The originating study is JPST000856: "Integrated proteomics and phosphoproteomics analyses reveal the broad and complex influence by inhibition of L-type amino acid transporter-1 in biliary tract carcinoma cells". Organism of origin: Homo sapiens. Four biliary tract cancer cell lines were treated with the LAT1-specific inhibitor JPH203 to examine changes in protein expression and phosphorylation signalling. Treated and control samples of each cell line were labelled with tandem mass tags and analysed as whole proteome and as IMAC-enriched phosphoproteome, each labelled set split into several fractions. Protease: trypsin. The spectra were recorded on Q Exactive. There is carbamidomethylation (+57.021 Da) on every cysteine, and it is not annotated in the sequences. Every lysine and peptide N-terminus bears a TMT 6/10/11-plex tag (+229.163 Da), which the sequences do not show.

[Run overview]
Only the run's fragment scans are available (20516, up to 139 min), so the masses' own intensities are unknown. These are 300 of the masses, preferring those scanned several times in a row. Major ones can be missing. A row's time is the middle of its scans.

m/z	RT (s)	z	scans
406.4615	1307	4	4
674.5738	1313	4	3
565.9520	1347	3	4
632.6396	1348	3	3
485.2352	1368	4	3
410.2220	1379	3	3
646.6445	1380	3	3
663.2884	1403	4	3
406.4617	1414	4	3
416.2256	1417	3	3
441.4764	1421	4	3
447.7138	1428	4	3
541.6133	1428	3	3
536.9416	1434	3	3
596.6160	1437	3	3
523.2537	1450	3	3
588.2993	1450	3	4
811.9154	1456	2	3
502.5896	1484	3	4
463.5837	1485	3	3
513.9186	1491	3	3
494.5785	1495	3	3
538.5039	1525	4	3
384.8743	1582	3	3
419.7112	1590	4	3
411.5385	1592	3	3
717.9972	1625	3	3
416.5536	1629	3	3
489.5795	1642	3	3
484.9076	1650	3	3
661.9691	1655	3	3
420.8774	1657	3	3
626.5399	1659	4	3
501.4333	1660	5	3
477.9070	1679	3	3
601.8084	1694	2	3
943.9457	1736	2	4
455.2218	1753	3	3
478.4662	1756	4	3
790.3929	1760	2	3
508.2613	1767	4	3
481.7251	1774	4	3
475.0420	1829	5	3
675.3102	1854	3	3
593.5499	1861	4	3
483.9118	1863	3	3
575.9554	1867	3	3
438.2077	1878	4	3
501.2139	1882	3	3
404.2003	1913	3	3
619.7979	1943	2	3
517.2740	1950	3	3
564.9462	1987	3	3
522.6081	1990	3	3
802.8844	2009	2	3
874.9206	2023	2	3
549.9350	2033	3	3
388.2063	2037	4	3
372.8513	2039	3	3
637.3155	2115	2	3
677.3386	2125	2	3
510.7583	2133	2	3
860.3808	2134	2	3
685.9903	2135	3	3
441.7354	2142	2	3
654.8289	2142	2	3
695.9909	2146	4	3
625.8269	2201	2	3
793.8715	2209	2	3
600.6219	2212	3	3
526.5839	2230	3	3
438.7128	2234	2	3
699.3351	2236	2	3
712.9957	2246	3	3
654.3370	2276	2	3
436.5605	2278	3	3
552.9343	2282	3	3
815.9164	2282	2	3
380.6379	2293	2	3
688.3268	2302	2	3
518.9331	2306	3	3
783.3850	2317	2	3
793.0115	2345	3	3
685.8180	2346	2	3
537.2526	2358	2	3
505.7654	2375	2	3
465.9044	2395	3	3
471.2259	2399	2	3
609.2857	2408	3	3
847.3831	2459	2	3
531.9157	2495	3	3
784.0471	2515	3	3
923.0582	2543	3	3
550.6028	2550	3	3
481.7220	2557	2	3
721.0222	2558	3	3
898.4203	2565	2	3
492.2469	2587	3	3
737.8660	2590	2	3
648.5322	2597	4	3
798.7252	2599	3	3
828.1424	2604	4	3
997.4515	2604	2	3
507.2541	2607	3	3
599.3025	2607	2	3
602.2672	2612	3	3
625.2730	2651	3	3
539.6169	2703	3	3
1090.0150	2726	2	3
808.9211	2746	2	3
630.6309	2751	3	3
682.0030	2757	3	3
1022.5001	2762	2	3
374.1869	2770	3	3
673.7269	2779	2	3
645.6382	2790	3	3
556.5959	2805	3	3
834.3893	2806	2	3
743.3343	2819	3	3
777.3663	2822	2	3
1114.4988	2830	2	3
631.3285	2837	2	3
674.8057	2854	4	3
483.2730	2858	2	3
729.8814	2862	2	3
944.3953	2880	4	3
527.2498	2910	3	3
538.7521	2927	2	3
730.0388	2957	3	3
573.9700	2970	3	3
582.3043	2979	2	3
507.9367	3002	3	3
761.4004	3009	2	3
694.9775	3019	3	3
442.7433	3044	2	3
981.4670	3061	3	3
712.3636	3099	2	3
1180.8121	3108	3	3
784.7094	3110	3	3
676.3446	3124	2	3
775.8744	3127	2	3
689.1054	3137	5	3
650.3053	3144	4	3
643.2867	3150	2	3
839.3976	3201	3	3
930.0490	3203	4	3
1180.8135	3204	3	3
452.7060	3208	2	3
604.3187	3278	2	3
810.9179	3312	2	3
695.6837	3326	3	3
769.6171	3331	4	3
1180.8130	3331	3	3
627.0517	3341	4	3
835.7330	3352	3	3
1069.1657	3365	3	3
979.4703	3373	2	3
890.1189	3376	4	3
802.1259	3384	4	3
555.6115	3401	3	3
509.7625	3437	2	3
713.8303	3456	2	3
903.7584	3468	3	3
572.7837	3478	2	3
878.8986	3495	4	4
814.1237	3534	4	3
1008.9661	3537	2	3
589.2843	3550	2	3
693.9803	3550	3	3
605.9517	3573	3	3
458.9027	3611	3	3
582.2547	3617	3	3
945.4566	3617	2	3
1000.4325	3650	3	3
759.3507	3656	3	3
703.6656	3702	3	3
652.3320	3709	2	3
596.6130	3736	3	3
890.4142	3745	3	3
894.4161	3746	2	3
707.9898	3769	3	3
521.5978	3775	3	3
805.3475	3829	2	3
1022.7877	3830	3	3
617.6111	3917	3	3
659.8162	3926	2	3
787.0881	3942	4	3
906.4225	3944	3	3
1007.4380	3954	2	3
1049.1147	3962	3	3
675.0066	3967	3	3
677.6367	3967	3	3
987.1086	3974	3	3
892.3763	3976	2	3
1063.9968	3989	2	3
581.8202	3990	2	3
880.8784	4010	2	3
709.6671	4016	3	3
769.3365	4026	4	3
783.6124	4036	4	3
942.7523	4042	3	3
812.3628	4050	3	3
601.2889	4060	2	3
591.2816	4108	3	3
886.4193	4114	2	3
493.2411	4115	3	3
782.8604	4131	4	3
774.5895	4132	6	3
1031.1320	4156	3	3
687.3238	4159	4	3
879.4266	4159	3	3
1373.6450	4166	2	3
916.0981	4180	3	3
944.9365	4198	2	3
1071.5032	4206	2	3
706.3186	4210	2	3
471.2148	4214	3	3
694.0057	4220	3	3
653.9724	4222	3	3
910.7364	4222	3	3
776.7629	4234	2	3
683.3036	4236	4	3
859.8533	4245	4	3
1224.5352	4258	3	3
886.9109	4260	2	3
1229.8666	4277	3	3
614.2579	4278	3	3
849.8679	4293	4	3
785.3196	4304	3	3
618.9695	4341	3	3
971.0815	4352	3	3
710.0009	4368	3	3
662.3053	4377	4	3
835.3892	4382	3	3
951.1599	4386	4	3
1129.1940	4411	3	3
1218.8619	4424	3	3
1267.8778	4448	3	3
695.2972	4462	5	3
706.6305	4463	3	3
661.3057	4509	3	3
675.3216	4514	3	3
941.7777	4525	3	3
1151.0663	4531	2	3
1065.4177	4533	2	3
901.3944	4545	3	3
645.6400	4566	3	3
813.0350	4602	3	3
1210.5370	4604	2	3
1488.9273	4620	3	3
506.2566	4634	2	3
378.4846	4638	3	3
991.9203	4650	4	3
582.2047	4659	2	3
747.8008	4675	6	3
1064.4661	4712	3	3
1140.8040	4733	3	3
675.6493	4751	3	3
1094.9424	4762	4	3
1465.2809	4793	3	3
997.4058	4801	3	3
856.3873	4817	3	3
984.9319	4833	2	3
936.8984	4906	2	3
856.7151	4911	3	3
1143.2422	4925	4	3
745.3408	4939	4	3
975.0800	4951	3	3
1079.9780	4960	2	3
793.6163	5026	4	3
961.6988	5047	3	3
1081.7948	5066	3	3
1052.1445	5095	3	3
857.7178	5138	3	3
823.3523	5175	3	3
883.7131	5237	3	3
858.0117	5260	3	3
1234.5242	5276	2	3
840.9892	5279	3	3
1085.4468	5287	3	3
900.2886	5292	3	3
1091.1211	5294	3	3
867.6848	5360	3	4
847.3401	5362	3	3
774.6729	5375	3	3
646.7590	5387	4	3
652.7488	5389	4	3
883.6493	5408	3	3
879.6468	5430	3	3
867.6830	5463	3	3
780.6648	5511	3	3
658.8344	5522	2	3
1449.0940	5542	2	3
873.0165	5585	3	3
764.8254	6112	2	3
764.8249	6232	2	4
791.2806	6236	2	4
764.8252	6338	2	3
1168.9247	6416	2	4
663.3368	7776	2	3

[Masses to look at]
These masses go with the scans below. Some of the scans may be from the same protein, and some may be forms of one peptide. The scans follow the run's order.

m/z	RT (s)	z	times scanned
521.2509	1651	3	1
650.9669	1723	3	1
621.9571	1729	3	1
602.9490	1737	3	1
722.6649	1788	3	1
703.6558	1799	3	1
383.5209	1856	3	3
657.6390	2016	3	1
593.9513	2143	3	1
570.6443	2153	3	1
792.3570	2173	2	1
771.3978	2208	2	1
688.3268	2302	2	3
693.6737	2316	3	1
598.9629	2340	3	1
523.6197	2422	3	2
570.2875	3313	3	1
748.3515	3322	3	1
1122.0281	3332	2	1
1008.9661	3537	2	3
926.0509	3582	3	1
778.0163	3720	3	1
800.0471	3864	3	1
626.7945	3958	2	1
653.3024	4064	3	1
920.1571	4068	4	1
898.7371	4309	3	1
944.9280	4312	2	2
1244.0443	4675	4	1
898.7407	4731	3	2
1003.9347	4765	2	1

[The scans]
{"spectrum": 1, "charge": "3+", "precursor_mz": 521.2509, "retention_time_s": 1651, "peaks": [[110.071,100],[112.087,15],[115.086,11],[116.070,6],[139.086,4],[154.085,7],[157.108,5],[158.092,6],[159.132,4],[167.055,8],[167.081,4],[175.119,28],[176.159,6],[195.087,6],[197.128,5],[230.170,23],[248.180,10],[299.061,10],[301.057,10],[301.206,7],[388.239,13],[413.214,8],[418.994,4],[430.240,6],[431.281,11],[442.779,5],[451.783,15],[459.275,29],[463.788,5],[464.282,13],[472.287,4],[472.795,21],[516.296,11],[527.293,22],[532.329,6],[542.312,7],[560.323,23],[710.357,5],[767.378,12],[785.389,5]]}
Fragment assignments: {"175.119": "y1", "430.240": "y4", "527.293": "y5", "301.206": "b1", "388.239": "b2", "459.275": "b3", "560.323": "b4", "157.108": "y1-H2O", "158.092": "y1-NH3", "413.214": "y4-NH3", "710.357": "y8-H3PO4", "767.378": "y9-H3PO4", "542.312": "b4-H2O", "431.281": "a3", "532.329": "a4", "195.087": "internal HG", "110.071": "imm. H", "112.087": "imm. R-NH3", "230.170": "cleaved tag"}
Shortlist:
1. ASATHGGGS[Phospho]PPGTR, probability 0.99
From: Large proline-rich protein BAG6 (BAG6, P46379)

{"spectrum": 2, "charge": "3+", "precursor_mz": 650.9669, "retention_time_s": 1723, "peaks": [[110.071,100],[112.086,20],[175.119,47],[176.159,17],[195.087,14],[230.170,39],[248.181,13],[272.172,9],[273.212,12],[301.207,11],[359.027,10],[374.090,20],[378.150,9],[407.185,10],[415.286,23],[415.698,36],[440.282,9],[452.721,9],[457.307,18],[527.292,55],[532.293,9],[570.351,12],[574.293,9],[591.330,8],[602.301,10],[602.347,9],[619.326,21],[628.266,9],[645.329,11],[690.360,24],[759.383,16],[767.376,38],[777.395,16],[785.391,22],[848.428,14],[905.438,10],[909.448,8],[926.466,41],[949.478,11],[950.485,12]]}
Against scan 1, the neutral mass is about 389.15 Da heavier. Shared peaks include scan 1's y1 and y5. Shifted by that mass: scan 1's b1 to 690.360 (b6 here), b2 to 777.395 (b7 here), b3 to 848.428 (b8 here), b4 to 949.478 (b9 here).
Fragment assignments: {"175.119": "y1", "527.292": "y5", "532.293": "b4", "619.326": "b5", "690.360": "b6", "777.395": "b7", "848.428": "b8", "949.478": "b9", "767.376": "y9-H3PO4", "452.721": "y10-H3PO4 2+", "759.383": "b7-H2O", "591.330": "a5", "195.087": "internal HG", "110.071": "imm. H", "112.086": "imm. R-NH3", "230.170": "cleaved tag", "950.485": "b9 isotope"}
Shortlist:
1. SGTGSASATHGGGS[Phospho]PPGTR, probability 0.98
From: Large proline-rich protein BAG6 (BAG6, P46379)

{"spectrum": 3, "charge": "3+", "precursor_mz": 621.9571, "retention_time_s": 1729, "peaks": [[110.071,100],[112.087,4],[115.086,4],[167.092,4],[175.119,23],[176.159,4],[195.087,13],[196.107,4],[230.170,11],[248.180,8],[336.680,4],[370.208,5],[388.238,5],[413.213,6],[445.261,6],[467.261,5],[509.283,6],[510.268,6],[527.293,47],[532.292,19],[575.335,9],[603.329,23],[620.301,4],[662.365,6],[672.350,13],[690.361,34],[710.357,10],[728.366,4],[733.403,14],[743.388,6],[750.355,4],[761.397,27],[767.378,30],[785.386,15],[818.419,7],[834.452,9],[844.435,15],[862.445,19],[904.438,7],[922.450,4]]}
Relative to scan 2, this peptide measures about 87.03 Da lighter. Shared peaks include scan 2's y1 and y5. Shifted by that mass: that scan's b4 to 445.261 (b3 here), b5 to 532.292 (b4 here), b6 to 603.329 (b5 here), b7 to 690.361 (b6 here), b8 to 761.397 (b7 here).
Fragment assignments: {"175.119": "y1", "527.293": "y5", "388.238": "b2", "445.261": "b3", "532.292": "b4", "603.329": "b5", "690.361": "b6", "761.397": "b7", "862.445": "b8", "413.213": "y4-NH3", "509.283": "y5-H2O", "510.268": "y5-NH3", "710.357": "y8-H3PO4", "767.378": "y9-H3PO4", "904.438": "y10-H3PO4", "672.350": "b6-H2O", "743.388": "b7-H2O", "844.435": "b8-H2O", "620.301": "b13-H3PO4 2+", "575.335": "a5", "662.365": "a6", "733.403": "a7", "834.452": "a8", "167.092": "internal HG-CO", "195.087": "internal HG", "110.071": "imm. H", "112.087": "imm. R-NH3", "230.170": "cleaved tag"}
Shortlist:
1. GTGSASATHGGGS[Phospho]PPGTR, probability 0.95
From: Large proline-rich protein BAG6 (BAG6, P46379)

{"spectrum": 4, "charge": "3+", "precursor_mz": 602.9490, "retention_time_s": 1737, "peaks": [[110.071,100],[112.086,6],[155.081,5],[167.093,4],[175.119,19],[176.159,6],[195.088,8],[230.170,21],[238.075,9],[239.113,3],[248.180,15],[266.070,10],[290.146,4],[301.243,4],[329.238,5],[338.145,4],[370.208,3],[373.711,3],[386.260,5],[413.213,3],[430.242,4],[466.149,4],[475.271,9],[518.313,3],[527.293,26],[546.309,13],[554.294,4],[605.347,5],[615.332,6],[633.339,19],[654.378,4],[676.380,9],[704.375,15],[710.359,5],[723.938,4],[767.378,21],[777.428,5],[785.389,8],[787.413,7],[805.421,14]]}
Relative to scan 3, the neutral mass is about 57.02 Da lighter. Shared peaks include scan 3's y1 and y5. Shifted by that mass: scan 3's b4 to 475.271 (b3 here), b5 to 546.309 (b4 here), b6 to 633.339 (b5 here), b7 to 704.375 (b6 here), b8 to 805.421 (b7 here).
Fragment assignments: {"175.119": "y1", "430.242": "y4", "527.293": "y5", "475.271": "b3", "546.309": "b4", "633.339": "b5", "704.375": "b6", "805.421": "b7", "413.213": "y4-NH3", "710.359": "y8-H3PO4", "767.378": "y9-H3PO4", "615.332": "b5-H2O", "787.413": "b7-H2O", "518.313": "a4", "605.347": "a5", "676.380": "a6", "777.428": "a7", "155.081": "internal PG", "167.093": "internal HG-CO", "195.088": "internal HG", "239.113": "internal TH", "110.071": "imm. H", "112.086": "imm. R-NH3", "230.170": "cleaved tag"}
Shortlist:
1. TGSASATHGGGS[Phospho]PPGTR, probability 0.99
From: Large proline-rich protein BAG6 (BAG6, P46379)

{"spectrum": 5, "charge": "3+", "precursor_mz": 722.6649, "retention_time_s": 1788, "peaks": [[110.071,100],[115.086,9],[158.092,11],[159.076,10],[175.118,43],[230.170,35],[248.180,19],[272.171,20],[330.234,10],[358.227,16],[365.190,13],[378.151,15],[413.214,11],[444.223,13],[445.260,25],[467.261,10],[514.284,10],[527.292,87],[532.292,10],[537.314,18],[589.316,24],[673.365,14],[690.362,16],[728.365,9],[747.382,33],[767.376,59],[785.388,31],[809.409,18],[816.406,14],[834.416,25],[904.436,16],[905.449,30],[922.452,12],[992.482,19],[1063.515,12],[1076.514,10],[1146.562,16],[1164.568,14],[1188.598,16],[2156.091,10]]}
Relative to scan 2, this peptide measures about 215.09 Da heavier. Recurring here: scan 2's y1 and y5. Moved by the same mass: scan 2's b4 to 747.382 (b7 here), b5 to 834.416 (b8 here), b6 to 905.449 (b9 here), b7 to 992.482 (b10 here), b8 to 1063.515 (b11 here).
Fragment assignments: {"175.118": "y1", "527.292": "y5", "728.365": "y8", "785.388": "y9", "922.452": "y10", "358.227": "b2", "445.260": "b3", "532.292": "b4", "589.316": "b5", "690.362": "b6", "747.382": "b7", "834.416": "b8", "905.449": "b9", "992.482": "b10", "1063.515": "b11", "158.092": "y1-NH3", "413.214": "y4-NH3", "767.376": "y9-H2O", "904.436": "y10-H2O", "1076.514": "y12-H3PO4", "514.284": "b4-H2O", "816.406": "b8-H2O", "1146.562": "b12-H3PO4", "330.234": "a2", "159.076": "internal AS", "110.071": "imm. H", "230.170": "cleaved tag"}
Shortlist:
1. GASSGTGSASAT[Phospho]HGGGSPPGTR, probability 0.55
2. GASSGTGSASATHGGGS[Phospho]PPGTR, probability 0.45
Localization is not certain.
From: Large proline-rich protein BAG6 (BAG6, P46379)

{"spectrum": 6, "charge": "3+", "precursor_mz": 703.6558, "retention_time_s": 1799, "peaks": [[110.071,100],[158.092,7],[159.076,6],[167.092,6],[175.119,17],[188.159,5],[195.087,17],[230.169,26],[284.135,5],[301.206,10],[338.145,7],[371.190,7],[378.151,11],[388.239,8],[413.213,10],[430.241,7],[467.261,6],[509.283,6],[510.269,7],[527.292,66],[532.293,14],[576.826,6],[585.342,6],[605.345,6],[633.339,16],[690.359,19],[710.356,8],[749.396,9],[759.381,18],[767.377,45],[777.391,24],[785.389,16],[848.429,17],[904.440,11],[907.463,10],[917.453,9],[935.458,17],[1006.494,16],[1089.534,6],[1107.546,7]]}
Against scan 2, this peptide measures about 158.07 Da heavier. The peaks in common include that scan's y1 and y5. Moved by the same mass: that scan's b4 to 690.359 (b6 here), b5 to 777.391 (b7 here), b6 to 848.429 (b8 here), b7 to 935.458 (b9 here), b8 to 1006.494 (b10 here).
Fragment assignments: {"175.119": "y1", "430.241": "y4", "527.292": "y5", "301.206": "b1", "388.239": "b2", "532.293": "b4", "633.339": "b5", "690.359": "b6", "777.391": "b7", "848.429": "b8", "935.458": "b9", "1006.494": "b10", "1107.546": "b11", "158.092": "y1-NH3", "413.213": "y4-NH3", "509.283": "y5-H2O", "510.269": "y5-NH3", "710.356": "y8-H3PO4", "767.377": "y9-H3PO4", "904.440": "y10-H3PO4", "759.381": "b7-H2O", "917.453": "b9-H2O", "1089.534": "b11-H2O", "605.345": "a5", "749.396": "a7", "907.463": "a9", "159.076": "internal GT", "167.092": "internal HG-CO", "195.087": "internal HG", "110.071": "imm. H", "230.169": "cleaved tag"}
Shortlist:
1. ASSGTGSASATHGGGS[Phospho]PPGTR, probability 0.99
From: Large proline-rich protein BAG6 (BAG6, P46379)

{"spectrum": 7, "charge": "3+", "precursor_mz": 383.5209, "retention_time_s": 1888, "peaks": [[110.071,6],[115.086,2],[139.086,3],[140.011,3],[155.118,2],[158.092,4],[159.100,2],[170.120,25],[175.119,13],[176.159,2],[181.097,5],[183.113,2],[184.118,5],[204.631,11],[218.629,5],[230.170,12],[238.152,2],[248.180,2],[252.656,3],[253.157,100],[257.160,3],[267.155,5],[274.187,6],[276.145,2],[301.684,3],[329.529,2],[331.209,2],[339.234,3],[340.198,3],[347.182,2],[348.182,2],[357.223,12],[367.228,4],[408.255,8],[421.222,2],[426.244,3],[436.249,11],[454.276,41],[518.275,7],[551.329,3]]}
Fragment assignments: {"175.119": "y1", "274.187": "y2", "421.222": "y3", "518.275": "y4", "367.228": "b1", "184.118": "b1 2+", "158.092": "y1-NH3", "257.160": "y2-NH3", "357.223": "y3-CH4SO", "454.276": "y4-CH4SO", "551.329": "y5-CH4SO", "436.249": "b2-H3PO4", "218.629": "b2-H3PO4 2+", "267.155": "b3-H3PO4 2+", "339.234": "a1", "110.071": "imm. H", "230.170": "cleaved tag"}
Shortlist:
1. HS[Phospho]PPM[Oxidation]VR, probability 0.99
From: Phosphoribosyl pyrophosphate synthase-associated protein 2 (PRPSAP2, O60256)

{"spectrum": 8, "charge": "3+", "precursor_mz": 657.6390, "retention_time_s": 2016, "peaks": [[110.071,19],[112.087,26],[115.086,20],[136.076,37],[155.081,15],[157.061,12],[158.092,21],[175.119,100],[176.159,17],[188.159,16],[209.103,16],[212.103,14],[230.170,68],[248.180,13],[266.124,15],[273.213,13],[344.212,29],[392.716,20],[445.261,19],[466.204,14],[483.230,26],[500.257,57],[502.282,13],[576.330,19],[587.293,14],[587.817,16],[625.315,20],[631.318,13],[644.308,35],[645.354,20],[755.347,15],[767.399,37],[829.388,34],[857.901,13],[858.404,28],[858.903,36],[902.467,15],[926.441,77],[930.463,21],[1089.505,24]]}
Fragment assignments: nothing assigned
Shortlist: not identified

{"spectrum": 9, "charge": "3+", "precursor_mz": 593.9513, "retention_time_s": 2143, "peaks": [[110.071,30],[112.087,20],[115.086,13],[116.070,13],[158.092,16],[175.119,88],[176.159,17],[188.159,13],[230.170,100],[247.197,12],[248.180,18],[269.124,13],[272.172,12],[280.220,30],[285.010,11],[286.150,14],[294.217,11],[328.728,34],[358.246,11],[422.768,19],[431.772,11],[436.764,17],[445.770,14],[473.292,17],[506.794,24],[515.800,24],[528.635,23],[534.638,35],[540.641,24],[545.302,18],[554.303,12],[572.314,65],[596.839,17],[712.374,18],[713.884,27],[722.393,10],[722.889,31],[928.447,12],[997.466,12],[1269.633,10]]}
Fragment assignments: {"175.119": "y1", "572.314": "y5", "294.217": "b1 2+", "158.092": "y1-NH3", "286.150": "y2-NH3", "554.303": "y5-H2O", "712.374": "y7-H3PO4", "928.447": "y9-H3PO4", "328.728": "b2-H3PO4 2+", "436.764": "b4-H3PO4 2+", "112.087": "imm. R-NH3", "230.170": "cleaved tag"}
Shortlist:
1. KS[Phospho]SEAS[Phospho]PTAQR, probability 0.95
From: BRCA1-associated protein (BRAP, Q7Z569)

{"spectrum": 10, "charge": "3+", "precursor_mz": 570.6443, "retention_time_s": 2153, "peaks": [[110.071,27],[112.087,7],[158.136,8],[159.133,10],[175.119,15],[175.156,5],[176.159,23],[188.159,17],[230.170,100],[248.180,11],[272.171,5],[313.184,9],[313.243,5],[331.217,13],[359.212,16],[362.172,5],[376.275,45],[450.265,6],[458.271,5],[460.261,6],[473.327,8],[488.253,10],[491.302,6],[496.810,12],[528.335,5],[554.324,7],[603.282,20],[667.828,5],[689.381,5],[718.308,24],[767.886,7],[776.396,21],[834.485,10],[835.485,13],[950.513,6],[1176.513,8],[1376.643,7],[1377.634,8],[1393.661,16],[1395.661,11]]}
Fragment assignments: {"376.275": "y1", "491.302": "y2", "496.810": "y5 2+", "554.324": "y6 2+", "359.212": "b1", "488.253": "b2", "603.282": "b3", "718.308": "b4", "667.828": "b8 2+", "331.217": "a1", "460.261": "a2", "230.170": "cleaved tag"}
Shortlist:
1. EEDDSGKDK, probability 0.99
From: Heat shock protein HSP 90-beta (HSP90AB1, P08238) (or a close relative)

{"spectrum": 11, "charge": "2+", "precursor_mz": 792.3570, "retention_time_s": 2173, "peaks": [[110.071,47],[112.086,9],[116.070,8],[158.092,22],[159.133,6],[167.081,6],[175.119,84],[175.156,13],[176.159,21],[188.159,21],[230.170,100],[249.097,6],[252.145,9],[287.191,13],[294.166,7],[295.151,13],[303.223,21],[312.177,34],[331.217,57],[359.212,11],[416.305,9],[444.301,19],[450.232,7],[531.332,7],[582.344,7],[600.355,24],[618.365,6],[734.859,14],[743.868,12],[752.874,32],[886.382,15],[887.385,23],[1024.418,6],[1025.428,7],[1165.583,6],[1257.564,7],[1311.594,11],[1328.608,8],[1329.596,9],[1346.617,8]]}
Fragment assignments: {"175.119": "y1", "312.177": "y2", "886.382": "y7", "331.217": "b1", "444.301": "b2", "531.332": "b3", "158.092": "y1-NH3", "294.166": "y2-H2O", "295.151": "y2-NH3", "600.355": "b4-H3PO4", "303.223": "a1", "416.305": "a2", "110.071": "imm. H", "112.086": "imm. R-NH3", "230.170": "cleaved tag"}
Shortlist:
1. TISS[Phospho]PTSCEHR, probability 0.90
2. TISSPT[Phospho]SCEHR, probability 0.05
Localization is not certain.
From: Sprouty-related, EVH1 domain-containing protein 2 (SPRED2, Q7Z698)

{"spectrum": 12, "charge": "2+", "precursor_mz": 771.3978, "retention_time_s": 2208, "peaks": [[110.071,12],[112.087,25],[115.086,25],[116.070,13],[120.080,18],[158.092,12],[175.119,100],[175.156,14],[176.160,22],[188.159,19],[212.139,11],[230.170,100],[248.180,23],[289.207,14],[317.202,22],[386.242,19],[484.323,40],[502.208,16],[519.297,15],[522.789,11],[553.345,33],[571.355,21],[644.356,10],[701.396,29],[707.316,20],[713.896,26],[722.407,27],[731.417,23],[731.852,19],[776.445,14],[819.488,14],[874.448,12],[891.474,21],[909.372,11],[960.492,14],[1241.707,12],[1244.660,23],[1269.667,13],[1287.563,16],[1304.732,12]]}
Fragment assignments: {"175.119": "y1", "484.323": "y4", "317.202": "b1", "519.297": "b3", "776.445": "b5", "891.474": "b6", "158.092": "y1-NH3", "553.345": "y5-H3PO4", "874.448": "b6-NH3", "960.492": "b7-H3PO4", "289.207": "a1", "722.407": "precursor-H3PO4 2+", "112.087": "imm. R-NH3", "230.170": "cleaved tag"}
Shortlist:
1. STTTRDS[Phospho]PVLR, probability 0.99
From: Microtubule cross-linking factor 2 (MTCL2, O94964)

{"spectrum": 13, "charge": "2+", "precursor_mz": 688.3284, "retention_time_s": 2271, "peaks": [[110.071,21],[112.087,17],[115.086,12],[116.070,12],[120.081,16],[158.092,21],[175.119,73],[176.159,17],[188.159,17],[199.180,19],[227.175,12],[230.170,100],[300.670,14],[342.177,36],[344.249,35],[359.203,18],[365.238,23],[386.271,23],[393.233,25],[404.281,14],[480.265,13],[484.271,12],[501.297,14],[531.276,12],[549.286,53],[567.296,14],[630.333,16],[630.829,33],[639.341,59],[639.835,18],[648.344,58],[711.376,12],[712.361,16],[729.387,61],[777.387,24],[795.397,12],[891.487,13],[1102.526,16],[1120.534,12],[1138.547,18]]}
Fragment assignments: {"175.119": "y1", "729.387": "y7", "393.233": "b1", "480.265": "b2", "158.092": "y1-NH3", "359.203": "y3-H2O", "711.376": "y7-H2O", "712.361": "y7-NH3", "549.286": "b3-H3PO4", "365.238": "a1", "639.341": "precursor-H3PO4 2+", "112.087": "imm. R-NH3", "230.170": "cleaved tag"}
Shortlist:
1. YSS[Phospho]PPASTTR, probability 0.65
2. YSSPPASTT[Phospho]R, probability 0.15
3. YSSPPAST[Phospho]TR, probability 0.10
Localization is not certain.
From: Retinoblastoma-like protein 2 (RBL2, Q08999)

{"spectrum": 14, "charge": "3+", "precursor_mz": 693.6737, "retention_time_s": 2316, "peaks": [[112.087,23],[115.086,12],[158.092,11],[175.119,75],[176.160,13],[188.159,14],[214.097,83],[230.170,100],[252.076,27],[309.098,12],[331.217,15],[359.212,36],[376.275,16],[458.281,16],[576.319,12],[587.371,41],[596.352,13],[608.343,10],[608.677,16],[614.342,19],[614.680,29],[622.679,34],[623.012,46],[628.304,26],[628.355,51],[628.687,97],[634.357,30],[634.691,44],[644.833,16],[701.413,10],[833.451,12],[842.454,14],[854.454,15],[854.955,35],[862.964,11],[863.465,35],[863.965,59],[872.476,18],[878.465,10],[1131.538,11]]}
Fragment assignments: {"175.119": "y1", "359.212": "b1", "458.281": "b2", "158.092": "y1-NH3", "628.304": "y6-H3PO4", "331.217": "a1", "112.087": "imm. R-NH3", "230.170": "cleaved tag"}
Shortlist:
1. EVS[Phospho]QSRKPS[Phospho]ASER, probability 0.35
2. EVS[Phospho]QSRKPSAS[Phospho]ER, probability 0.25
3. EVSQS[Phospho]RKPS[Phospho]ASER, probability 0.15
4. EVSQS[Phospho]RKPSAS[Phospho]ER, probability 0.10
Localization is not certain.
From: Pericentriolar material 1 protein (PCM1, Q15154)

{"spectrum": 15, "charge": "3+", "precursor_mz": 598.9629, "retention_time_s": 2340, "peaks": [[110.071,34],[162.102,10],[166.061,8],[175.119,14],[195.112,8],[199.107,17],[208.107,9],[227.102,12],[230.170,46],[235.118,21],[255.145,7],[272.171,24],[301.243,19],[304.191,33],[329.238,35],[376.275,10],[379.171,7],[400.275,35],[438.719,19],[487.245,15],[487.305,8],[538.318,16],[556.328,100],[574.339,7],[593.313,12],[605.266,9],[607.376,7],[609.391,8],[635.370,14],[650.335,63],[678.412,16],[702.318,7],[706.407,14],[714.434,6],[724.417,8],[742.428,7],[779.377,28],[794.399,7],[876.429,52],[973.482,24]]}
Fragment assignments: {"175.119": "y1", "272.171": "y2", "593.313": "y5", "650.335": "y6", "779.377": "y7", "876.429": "y8", "438.719": "y8 2+", "973.482": "y9", "487.245": "y9 2+", "329.238": "b1", "400.275": "b2", "487.305": "b3", "255.145": "y2-NH3", "556.328": "b4-H3PO4", "724.417": "b6-H3PO4", "301.243": "a1", "195.112": "internal PP", "199.107": "internal PE-CO", "227.102": "internal PE", "235.118": "internal HP", "379.171": "internal GPSH", "605.266": "internal PEGPSH", "110.071": "imm. H", "230.170": "cleaved tag"}
Shortlist:
1. VASS[Phospho]PAPPEGPSHPR, probability 0.98
From: Citron Rho-interacting kinase (CIT, O14578)

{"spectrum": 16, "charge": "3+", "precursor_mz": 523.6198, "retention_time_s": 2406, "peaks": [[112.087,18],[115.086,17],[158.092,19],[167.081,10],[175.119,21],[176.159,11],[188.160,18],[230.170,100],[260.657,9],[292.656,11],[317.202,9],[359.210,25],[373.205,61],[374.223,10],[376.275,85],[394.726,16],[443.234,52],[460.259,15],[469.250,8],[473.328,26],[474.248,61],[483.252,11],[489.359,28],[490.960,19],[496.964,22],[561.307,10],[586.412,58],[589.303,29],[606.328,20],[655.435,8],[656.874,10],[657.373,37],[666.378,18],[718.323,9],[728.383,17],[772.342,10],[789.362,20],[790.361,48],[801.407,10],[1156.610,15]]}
Fragment assignments: {"376.275": "y1", "489.359": "y2", "586.412": "y3", "359.210": "b1", "460.259": "b2", "589.303": "b3", "373.205": "b4 2+", "655.435": "y4-H3PO4", "728.383": "b4-NH3", "443.234": "b6-H3PO4 2+", "561.307": "a3", "490.960": "precursor-H3PO4 3+", "112.087": "imm. R-NH3", "230.170": "cleaved tag"}
Shortlist:
1. ETERAS[Phospho]PIK, probability 0.99
From: Microtubule-associated protein 4 (MAP4, P27816)

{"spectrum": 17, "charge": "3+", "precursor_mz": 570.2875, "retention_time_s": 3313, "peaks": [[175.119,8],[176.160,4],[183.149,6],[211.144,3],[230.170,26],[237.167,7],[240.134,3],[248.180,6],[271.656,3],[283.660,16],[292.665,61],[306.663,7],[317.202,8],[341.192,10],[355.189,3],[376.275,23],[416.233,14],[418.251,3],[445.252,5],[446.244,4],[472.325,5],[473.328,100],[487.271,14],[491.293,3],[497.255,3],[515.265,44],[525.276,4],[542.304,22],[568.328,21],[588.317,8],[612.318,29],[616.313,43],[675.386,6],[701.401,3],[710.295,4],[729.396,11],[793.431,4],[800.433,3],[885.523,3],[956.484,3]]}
Fragment assignments: {"175.119": "y1", "445.252": "y4", "542.304": "y5", "271.656": "y5 2+", "416.233": "b2", "487.271": "b3", "616.313": "b4", "729.396": "b5", "800.433": "b6", "525.276": "y5-NH3", "956.484": "b8-H3PO4", "588.317": "a4", "701.401": "a5", "240.134": "internal PAA", "230.170": "cleaved tag"}
Shortlist:
1. ADAEIAS[Phospho]SLPAAQR, probability 0.60
2. ADAEIASS[Phospho]LPAAQR, probability 0.35
Localization is not certain.
From: Transmembrane protein 131-like (TMEM131L, A2VDJ0)

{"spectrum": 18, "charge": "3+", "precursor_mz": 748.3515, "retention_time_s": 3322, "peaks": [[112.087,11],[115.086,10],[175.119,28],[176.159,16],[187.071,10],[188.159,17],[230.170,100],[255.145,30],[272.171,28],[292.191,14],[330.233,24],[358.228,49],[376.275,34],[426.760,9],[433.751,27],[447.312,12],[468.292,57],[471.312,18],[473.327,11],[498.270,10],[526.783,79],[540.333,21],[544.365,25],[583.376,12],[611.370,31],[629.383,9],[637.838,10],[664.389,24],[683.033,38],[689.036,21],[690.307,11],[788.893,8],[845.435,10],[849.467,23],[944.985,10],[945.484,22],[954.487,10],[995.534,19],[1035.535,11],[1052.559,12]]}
Fragment assignments: {"175.119": "y1", "272.171": "y2", "468.292": "y4", "433.751": "y8 2+", "995.534": "y9", "498.270": "y9 2+", "1052.559": "y10", "526.783": "y10 2+", "358.228": "b1", "471.312": "b2", "255.145": "y2-NH3", "664.389": "y6-NH3", "849.467": "y8-NH3", "1035.535": "y10-NH3", "540.333": "b3-H3PO4", "611.370": "b4-H3PO4", "330.233": "a1", "187.071": "internal GE", "112.087": "imm. R-NH3", "230.170": "cleaved tag"}
Shortlist:
1. QLS[Phospho]ALS[Phospho]SDGEGQGRPVPR, probability 0.40
2. QLSALS[Phospho]S[Phospho]DGEGQGRPVPR, probability 0.30
3. QLS[Phospho]ALSS[Phospho]DGEGQGRPVPR, probability 0.25
Localization is not certain.
From: ATP-binding cassette sub-family C member 3 (ABCC3, O15438)

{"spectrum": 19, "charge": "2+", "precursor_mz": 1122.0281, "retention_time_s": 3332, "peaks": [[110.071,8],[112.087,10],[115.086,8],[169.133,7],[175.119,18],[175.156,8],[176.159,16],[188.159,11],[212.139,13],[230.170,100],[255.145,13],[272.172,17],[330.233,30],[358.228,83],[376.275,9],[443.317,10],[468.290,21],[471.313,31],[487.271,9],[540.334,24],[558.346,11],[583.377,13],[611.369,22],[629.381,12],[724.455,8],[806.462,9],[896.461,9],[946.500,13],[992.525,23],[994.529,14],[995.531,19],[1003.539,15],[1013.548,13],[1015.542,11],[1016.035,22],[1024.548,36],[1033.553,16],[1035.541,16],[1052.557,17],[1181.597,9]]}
Fragment assignments: {"175.119": "y1", "272.172": "y2", "468.290": "y4", "995.531": "y9", "1052.557": "y10", "358.228": "b1", "471.313": "b2", "558.346": "b3", "629.381": "b4", "255.145": "y2-NH3", "540.334": "b3-H2O", "611.369": "b4-H2O", "724.455": "b5-H2O", "330.233": "a1", "443.317": "a2", "112.087": "imm. R-NH3", "230.170": "cleaved tag"}
Shortlist:
1. QLSALS[Phospho]S[Phospho]DGEGQGRPVPR, probability 0.90
2. QLS[Phospho]ALSS[Phospho]DGEGQGRPVPR, probability 0.05
Localization is not certain.
From: ATP-binding cassette sub-family C member 3 (ABCC3, O15438)

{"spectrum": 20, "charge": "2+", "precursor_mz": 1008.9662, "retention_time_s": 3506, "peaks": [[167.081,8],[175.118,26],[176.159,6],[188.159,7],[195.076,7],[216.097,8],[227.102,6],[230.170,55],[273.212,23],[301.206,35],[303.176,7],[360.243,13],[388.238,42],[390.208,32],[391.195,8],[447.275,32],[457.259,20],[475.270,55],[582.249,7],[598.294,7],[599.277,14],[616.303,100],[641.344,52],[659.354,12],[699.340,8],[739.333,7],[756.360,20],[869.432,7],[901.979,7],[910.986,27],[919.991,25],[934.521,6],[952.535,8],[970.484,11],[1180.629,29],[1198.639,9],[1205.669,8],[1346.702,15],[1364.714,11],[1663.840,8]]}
Fragment assignments: {"175.118": "y1", "303.176": "y2", "390.208": "y3", "616.303": "y5", "301.206": "b1", "388.238": "b2", "475.270": "b3", "598.294": "y5-H2O", "599.277": "y5-NH3", "699.340": "y6-H3PO4", "756.360": "y7-H3PO4", "970.484": "y9-H3PO4", "1180.629": "y11-H3PO4", "457.259": "b3-H2O", "641.344": "b5-H3PO4", "952.535": "b8-H3PO4", "273.212": "a1", "360.243": "a2", "447.275": "a3", "216.097": "internal SQ", "227.102": "internal PE", "230.170": "cleaved tag"}
Shortlist:
1. ASSPS[Phospho]PLTIGT[Phospho]PESQR, probability 0.85
2. ASS[Phospho]PSPLTIGT[Phospho]PESQR, probability 0.15
Localization is not certain.
From: mRNA-decapping enzyme 1A (DCP1A, Q9NPI6)

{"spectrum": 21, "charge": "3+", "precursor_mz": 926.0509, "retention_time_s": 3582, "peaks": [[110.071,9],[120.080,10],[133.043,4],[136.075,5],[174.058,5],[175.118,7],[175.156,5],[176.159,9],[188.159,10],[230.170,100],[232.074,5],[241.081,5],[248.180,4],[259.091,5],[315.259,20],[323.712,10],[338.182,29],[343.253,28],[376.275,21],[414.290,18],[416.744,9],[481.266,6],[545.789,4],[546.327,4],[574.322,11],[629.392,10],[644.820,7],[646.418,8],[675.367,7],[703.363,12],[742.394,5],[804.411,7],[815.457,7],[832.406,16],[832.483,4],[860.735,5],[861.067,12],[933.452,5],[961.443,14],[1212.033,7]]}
Fragment assignments: {"376.275": "y1", "646.418": "y4", "323.712": "y4 2+", "832.483": "y6", "416.744": "y6 2+", "481.266": "y7 2+", "545.789": "y8 2+", "343.253": "b1", "414.290": "b2", "574.322": "b3", "703.363": "b4", "832.406": "b5", "961.443": "b6", "629.392": "y4-NH3", "815.457": "y6-NH3", "644.820": "y10-H3PO4 2+", "315.259": "a1", "546.327": "a3", "675.367": "a4", "804.411": "a5", "933.452": "a6", "232.074": "internal AC", "241.081": "internal EE-H2O", "259.091": "internal EE", "120.080": "imm. F", "133.043": "imm. C(cam)", "230.170": "cleaved tag"}
Shortlist:
1. IACEEEFS[Phospho]DS[Phospho]EEEGEGGRK, probability 0.99
From: Histone deacetylase 1 (HDAC1, Q13547)

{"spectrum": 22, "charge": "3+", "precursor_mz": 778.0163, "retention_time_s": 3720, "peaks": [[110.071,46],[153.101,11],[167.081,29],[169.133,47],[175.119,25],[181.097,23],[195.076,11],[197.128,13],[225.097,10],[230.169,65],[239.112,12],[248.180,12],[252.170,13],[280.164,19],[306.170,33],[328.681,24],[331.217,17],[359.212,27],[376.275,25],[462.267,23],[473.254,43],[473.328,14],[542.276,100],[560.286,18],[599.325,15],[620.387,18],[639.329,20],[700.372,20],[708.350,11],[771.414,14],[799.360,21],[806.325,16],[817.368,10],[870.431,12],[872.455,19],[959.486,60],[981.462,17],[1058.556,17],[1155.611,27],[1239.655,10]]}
Fragment assignments: {"175.119": "y1", "462.267": "y4", "599.325": "y5", "700.372": "y6", "771.414": "y7", "872.455": "y8", "959.486": "y9", "1058.556": "y10", "1155.611": "y11", "359.212": "b1", "473.254": "b2", "542.276": "b3-H3PO4", "639.329": "b4-H3PO4", "799.360": "b5-H3PO4", "331.217": "a1", "169.133": "internal PV-CO", "197.128": "internal PV", "225.097": "internal HS", "239.112": "internal TH", "110.071": "imm. H", "230.169": "cleaved tag"}
Shortlist:
1. ENS[Phospho]PCVT[Phospho]PVSTATHSLSR, probability 0.98
From: Retinoblastoma-like protein 2 (RBL2, Q08999)

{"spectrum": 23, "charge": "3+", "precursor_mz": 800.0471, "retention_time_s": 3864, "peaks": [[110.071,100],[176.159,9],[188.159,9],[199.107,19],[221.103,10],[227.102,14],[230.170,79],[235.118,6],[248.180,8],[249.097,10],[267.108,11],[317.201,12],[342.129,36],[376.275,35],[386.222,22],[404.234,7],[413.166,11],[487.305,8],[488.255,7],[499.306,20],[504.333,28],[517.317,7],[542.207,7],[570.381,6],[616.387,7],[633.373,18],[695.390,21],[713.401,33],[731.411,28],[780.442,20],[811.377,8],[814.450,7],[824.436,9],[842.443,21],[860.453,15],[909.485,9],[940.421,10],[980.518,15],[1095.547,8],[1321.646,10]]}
Fragment assignments: {"376.275": "y1", "504.333": "y2", "633.373": "y3", "780.442": "y4", "909.485": "y5", "980.518": "y6", "1095.547": "y7", "1321.646": "y9", "317.201": "b1", "811.377": "b5", "940.421": "b6", "487.305": "y2-NH3", "386.222": "b2-H3PO4", "499.306": "b3-H3PO4", "713.401": "b5-H3PO4", "842.443": "b6-H3PO4", "199.107": "internal PE-CO", "227.102": "internal PE", "235.118": "internal HP", "249.097": "internal EH-H2O", "267.108": "internal EH", "342.129": "internal PED", "413.166": "internal PEDA", "542.207": "internal PEDAE", "110.071": "imm. H", "230.170": "cleaved tag"}
Shortlist:
1. SS[Phospho]LVDEHPEDAEFEQK, probability 0.98
From: Pericentriolar material 1 protein (PCM1, Q15154)

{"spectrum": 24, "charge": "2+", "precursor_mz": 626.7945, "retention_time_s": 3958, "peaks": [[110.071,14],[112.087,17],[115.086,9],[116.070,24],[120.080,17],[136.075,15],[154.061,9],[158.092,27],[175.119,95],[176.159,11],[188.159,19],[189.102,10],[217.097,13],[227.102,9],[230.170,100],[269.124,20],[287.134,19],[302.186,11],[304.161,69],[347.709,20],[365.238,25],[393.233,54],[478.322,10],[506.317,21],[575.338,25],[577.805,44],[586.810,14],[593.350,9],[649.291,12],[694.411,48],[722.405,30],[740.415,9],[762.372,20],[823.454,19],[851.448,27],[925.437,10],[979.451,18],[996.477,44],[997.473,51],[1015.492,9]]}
Fragment assignments: {"175.119": "y1", "304.161": "y2", "393.233": "b1", "506.317": "b2", "158.092": "y1-NH3", "287.134": "y2-NH3", "649.291": "y5-H3PO4", "762.372": "y6-H3PO4", "575.338": "b3-H3PO4", "722.405": "b4-H3PO4", "851.448": "b5-H3PO4", "365.238": "a1", "478.322": "a2", "577.805": "precursor-H3PO4 2+", "112.087": "imm. R-NH3", "120.080": "imm. F", "136.075": "imm. Y", "230.170": "cleaved tag"}
Shortlist:
1. YIS[Phospho]FEER, probability 0.99
From: Four and a half LIM domains protein 2 (FHL2, Q14192)

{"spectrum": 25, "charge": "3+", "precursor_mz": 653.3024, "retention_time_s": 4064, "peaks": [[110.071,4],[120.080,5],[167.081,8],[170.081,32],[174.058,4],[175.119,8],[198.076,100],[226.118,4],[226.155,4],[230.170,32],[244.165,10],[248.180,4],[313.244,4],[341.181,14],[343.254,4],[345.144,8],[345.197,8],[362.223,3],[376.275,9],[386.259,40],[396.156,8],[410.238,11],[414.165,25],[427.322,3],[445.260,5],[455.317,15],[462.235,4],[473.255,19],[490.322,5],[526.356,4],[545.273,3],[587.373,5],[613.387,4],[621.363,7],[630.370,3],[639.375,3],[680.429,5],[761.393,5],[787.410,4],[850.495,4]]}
Fragment assignments: nothing assigned
Shortlist: not identified

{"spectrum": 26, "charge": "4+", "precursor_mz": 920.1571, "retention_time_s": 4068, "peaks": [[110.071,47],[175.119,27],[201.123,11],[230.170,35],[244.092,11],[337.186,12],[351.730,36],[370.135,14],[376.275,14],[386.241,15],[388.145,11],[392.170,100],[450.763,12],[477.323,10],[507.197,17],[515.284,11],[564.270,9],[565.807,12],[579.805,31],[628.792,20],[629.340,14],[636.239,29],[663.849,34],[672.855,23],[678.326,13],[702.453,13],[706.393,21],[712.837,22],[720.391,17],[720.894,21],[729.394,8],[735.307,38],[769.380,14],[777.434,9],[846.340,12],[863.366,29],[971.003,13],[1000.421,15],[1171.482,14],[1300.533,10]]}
Fragment assignments: {"175.119": "y1", "392.170": "y3", "507.197": "y4", "636.239": "y5", "735.307": "y6", "863.366": "y7", "1000.421": "y8", "1171.482": "y10", "1300.533": "y11", "702.453": "b2", "351.730": "b2 2+", "564.270": "b5 2+", "628.792": "b6 2+", "678.326": "b7 2+", "846.340": "y7-NH3", "386.241": "b3-H3PO4 2+", "450.763": "b4-H3PO4 2+", "515.284": "b5-H3PO4 2+", "579.805": "b6-H3PO4 2+", "629.340": "b7-H3PO4 2+", "672.855": "b8-H3PO4 2+", "712.837": "b8-H2O 2+", "729.394": "b9-H3PO4 2+", "769.380": "b9-H2O 2+", "201.123": "internal SL", "244.092": "internal QD", "110.071": "imm. H", "230.170": "cleaved tag"}
Shortlist:
1. KDS[Phospho]EEEVSLLGS[Phospho]QDIEEGNHQVEDGCR, probability 0.85
2. KDS[Phospho]EEEVS[Phospho]LLGSQDIEEGNHQVEDGCR, probability 0.15
Localization is not certain.
From: V-type proton ATPase 116 kDa subunit a 2 (ATP6V0A2, Q9Y487)

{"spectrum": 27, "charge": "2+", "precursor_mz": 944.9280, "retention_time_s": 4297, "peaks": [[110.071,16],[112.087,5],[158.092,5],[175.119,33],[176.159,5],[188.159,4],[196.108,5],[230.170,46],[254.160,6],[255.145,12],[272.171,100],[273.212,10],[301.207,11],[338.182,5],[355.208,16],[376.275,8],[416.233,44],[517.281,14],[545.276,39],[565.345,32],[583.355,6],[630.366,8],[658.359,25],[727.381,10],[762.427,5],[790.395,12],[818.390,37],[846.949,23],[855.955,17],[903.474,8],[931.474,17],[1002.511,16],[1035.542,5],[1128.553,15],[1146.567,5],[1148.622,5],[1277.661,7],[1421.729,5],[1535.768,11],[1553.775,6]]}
Fragment assignments: {"175.119": "y1", "272.171": "y2", "301.207": "b1", "416.233": "b2", "545.276": "b3", "658.359": "b4", "818.390": "b5", "931.474": "b6", "1002.511": "b7", "158.092": "y1-NH3", "254.160": "y2-H2O", "255.145": "y2-NH3", "355.208": "y3-H3PO4", "565.345": "y5-H3PO4", "1128.553": "b9-H3PO4", "273.212": "a1", "517.281": "a3", "630.366": "a4", "790.395": "a5", "903.474": "a6", "112.087": "imm. R-NH3", "230.170": "cleaved tag"}
Shortlist:
1. ADEICIAGS[Phospho]PLT[Phospho]PR, probability 0.99
From: Retinoblastoma-like protein 2 (RBL2, Q08999)

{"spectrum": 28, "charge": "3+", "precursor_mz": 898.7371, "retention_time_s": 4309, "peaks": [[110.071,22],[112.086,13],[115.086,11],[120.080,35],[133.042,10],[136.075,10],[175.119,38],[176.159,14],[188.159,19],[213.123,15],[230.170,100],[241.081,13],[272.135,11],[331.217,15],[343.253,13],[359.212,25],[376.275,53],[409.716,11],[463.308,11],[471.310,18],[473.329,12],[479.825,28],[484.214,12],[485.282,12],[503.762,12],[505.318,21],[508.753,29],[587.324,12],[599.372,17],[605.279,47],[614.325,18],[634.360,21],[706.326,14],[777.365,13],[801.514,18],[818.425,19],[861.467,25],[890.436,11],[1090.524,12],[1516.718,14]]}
Fragment assignments: {"175.119": "y1", "359.212": "b1", "605.279": "b3", "706.326": "b4", "777.365": "b5", "272.135": "y2-NH3", "485.282": "y4-CH4SO", "614.325": "y5-CH4SO", "890.436": "y7-CH4SO", "1516.718": "y13-CH4SO", "508.753": "b7-H3PO4 2+", "331.217": "a1", "112.086": "imm. R-NH3", "120.080": "imm. F", "230.170": "cleaved tag"}
Shortlist:
1. EMDTART[Phospho]PLSEAEFEEIM[Oxidation]NR, probability 0.85
From: Cleavage and polyadenylation specificity factor subunit 6 (CPSF6, Q16630)

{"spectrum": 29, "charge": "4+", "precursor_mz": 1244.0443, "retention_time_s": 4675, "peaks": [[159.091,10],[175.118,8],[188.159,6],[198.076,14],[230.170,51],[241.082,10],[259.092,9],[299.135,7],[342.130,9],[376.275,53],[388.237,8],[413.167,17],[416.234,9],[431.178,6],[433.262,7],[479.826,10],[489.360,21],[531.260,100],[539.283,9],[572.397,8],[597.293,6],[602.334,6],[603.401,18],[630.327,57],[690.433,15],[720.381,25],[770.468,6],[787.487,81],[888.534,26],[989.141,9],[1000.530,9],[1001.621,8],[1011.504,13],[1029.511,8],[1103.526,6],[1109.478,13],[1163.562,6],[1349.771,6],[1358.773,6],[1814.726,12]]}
Fragment assignments: {"376.275": "y1", "489.360": "y2", "603.401": "y3", "690.433": "y4", "787.487": "y5", "888.534": "y6", "1001.621": "y7", "1358.773": "y11", "416.234": "b2", "531.260": "b3", "630.327": "b4", "388.237": "a2", "602.334": "a4", "241.082": "internal EE-H2O", "259.092": "internal EE", "299.135": "internal PSN", "159.091": "imm. W", "230.170": "cleaved tag"}
Shortlist:
1. GEDVPS[Phospho]EEEEEEENGFEDRKDDS[Phospho]DDDGGGWITPSNIK, probability 0.90
From: RNA-binding protein NOB1 (NOB1, Q9ULX3)

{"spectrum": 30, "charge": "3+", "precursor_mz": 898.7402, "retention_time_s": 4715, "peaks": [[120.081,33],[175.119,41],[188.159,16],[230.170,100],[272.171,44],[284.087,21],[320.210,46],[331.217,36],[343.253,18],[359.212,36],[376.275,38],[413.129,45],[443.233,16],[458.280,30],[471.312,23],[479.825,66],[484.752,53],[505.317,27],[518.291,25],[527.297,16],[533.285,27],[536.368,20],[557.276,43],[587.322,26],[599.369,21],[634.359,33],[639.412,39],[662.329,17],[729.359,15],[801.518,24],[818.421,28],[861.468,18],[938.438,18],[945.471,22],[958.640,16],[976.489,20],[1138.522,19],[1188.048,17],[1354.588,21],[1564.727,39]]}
Fragment assignments: {"175.119": "y1", "533.285": "y4", "662.329": "y5", "938.438": "y7", "1138.522": "y9", "1354.588": "y11", "1564.727": "y13", "359.212": "b1", "557.276": "b3-CH4SO", "331.217": "a1", "120.081": "imm. F", "230.170": "cleaved tag"}
Shortlist:
1. EM[Oxidation]DT[Phospho]ARTPLSEAEFEEIMNR, probability 0.55
2. EM[Oxidation]DTART[Phospho]PLSEAEFEEIMNR, probability 0.35
Localization is not certain.
From: Cleavage and polyadenylation specificity factor subunit 6 (CPSF6, Q16630)

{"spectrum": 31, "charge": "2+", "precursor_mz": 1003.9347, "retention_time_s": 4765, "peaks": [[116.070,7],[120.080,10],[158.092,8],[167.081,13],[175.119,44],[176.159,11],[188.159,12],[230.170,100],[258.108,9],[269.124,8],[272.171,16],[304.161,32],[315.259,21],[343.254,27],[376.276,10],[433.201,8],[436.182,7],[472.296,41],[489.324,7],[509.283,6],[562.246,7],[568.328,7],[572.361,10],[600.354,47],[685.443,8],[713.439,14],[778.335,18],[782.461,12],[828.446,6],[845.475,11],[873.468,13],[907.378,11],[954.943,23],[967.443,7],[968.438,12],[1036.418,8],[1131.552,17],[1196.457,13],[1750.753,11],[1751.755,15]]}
Fragment assignments: {"175.119": "y1", "304.161": "y2", "433.201": "y3", "562.246": "y4", "343.254": "b1", "472.296": "b2", "600.354": "b3", "713.439": "b4", "873.468": "b5", "1131.552": "b7", "158.092": "y1-NH3", "778.335": "y6-H3PO4", "907.378": "y7-H3PO4", "1036.418": "y8-H3PO4", "1196.457": "y9-H3PO4", "315.259": "a1", "572.361": "a3", "685.443": "a4", "845.475": "a5", "954.943": "precursor-H3PO4 2+", "258.108": "internal EQ", "120.080": "imm. F", "230.170": "cleaved tag"}
Shortlist:
1. LEQLCEEFS[Phospho]EEER, probability 0.99
From: Gametogenetin-binding protein 2 (GGNBP2, Q9H3C7)

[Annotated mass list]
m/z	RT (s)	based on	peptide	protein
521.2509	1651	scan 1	ASATHGGGS[Phospho]PPGTR	BAG6
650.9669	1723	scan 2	SGTGSASATHGGGS[Phospho]PPGTR	BAG6
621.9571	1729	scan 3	GTGSASATHGGGS[Phospho]PPGTR	BAG6
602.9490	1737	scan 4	TGSASATHGGGS[Phospho]PPGTR	BAG6
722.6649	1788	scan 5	GASSGTGSASAT[Phospho]HGGGSPPGTR (site uncertain)	BAG6
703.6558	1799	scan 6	ASSGTGSASATHGGGS[Phospho]PPGTR	BAG6
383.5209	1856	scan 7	HS[Phospho]PPM[Oxidation]VR	PRPSAP2
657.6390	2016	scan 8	unassigned	-
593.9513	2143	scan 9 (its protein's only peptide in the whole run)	KS[Phospho]SEAS[Phospho]PTAQR	BRAP (rests on one peptide)
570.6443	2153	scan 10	EEDDSGKDK	HSP90AB1 (or a close relative)
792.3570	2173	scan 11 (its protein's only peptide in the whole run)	TISS[Phospho]PTSCEHR (site uncertain)	SPRED2 (rests on one peptide)
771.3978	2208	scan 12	STTTRDS[Phospho]PVLR	MTCL2
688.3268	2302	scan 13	YSS[Phospho]PPASTTR (site uncertain)	RBL2
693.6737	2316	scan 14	EVS[Phospho]QSRKPS[Phospho]ASER (site uncertain)	PCM1
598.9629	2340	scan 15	VASS[Phospho]PAPPEGPSHPR	CIT
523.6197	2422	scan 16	ETERAS[Phospho]PIK	MAP4
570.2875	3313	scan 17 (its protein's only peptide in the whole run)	ADAEIAS[Phospho]SLPAAQR (site uncertain)	TMEM131L (rests on one peptide)
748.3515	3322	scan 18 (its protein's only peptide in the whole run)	QLS[Phospho]ALS[Phospho]SDGEGQGRPVPR (site uncertain)	ABCC3 (rests on one peptide)
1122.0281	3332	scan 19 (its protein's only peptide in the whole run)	QLSALS[Phospho]S[Phospho]DGEGQGRPVPR (site uncertain)	ABCC3 (rests on one peptide)
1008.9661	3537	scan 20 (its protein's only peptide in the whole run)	ASSPS[Phospho]PLTIGT[Phospho]PESQR (site uncertain)	DCP1A (rests on one peptide)
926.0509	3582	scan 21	IACEEEFS[Phospho]DS[Phospho]EEEGEGGRK	HDAC1
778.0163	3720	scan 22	ENS[Phospho]PCVT[Phospho]PVSTATHSLSR	RBL2
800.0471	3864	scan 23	SS[Phospho]LVDEHPEDAEFEQK	PCM1
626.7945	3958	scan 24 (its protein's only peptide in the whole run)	YIS[Phospho]FEER	FHL2 (rests on one peptide)
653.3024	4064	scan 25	unassigned	-
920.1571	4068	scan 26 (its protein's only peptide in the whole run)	KDS[Phospho]EEEVSLLGS[Phospho]QDIEEGNHQVEDGCR (site uncertain)	ATP6V0A2 (rests on one peptide)
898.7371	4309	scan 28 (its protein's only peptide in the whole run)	EMDTART[Phospho]PLSEAEFEEIM[Oxidation]NR	CPSF6 (rests on one peptide)
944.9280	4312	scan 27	ADEICIAGS[Phospho]PLT[Phospho]PR	RBL2
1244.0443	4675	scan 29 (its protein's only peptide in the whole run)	GEDVPS[Phospho]EEEEEEENGFEDRKDDS[Phospho]DDDGGGWITPSNIK	NOB1 (rests on one peptide)
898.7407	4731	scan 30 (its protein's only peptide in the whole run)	EM[Oxidation]DT[Phospho]ARTPLSEAEFEEIMNR (site uncertain)	CPSF6 (rests on one peptide)
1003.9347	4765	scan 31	LEQLCEEFS[Phospho]EEER	GGNBP2

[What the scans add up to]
- Scans 1, 2, 3, 4, 5 and 6: 6 peptides of Large proline-rich protein BAG6 (BAG6, P46379). These scans cover residues 97-118 of its 1132 residues.
- Scans 13, 22 and 27: 3 peptides of Retinoblastoma-like protein 2 (RBL2, Q08999). These scans cover residues 411-428, 631-644 and 670-679 of its 1139 residues.
- Scans 14 and 23: 2 peptides of Pericentriolar material 1 protein (PCM1, Q15154). These scans cover residues 376-388 and 643-658 of its 2024 residues.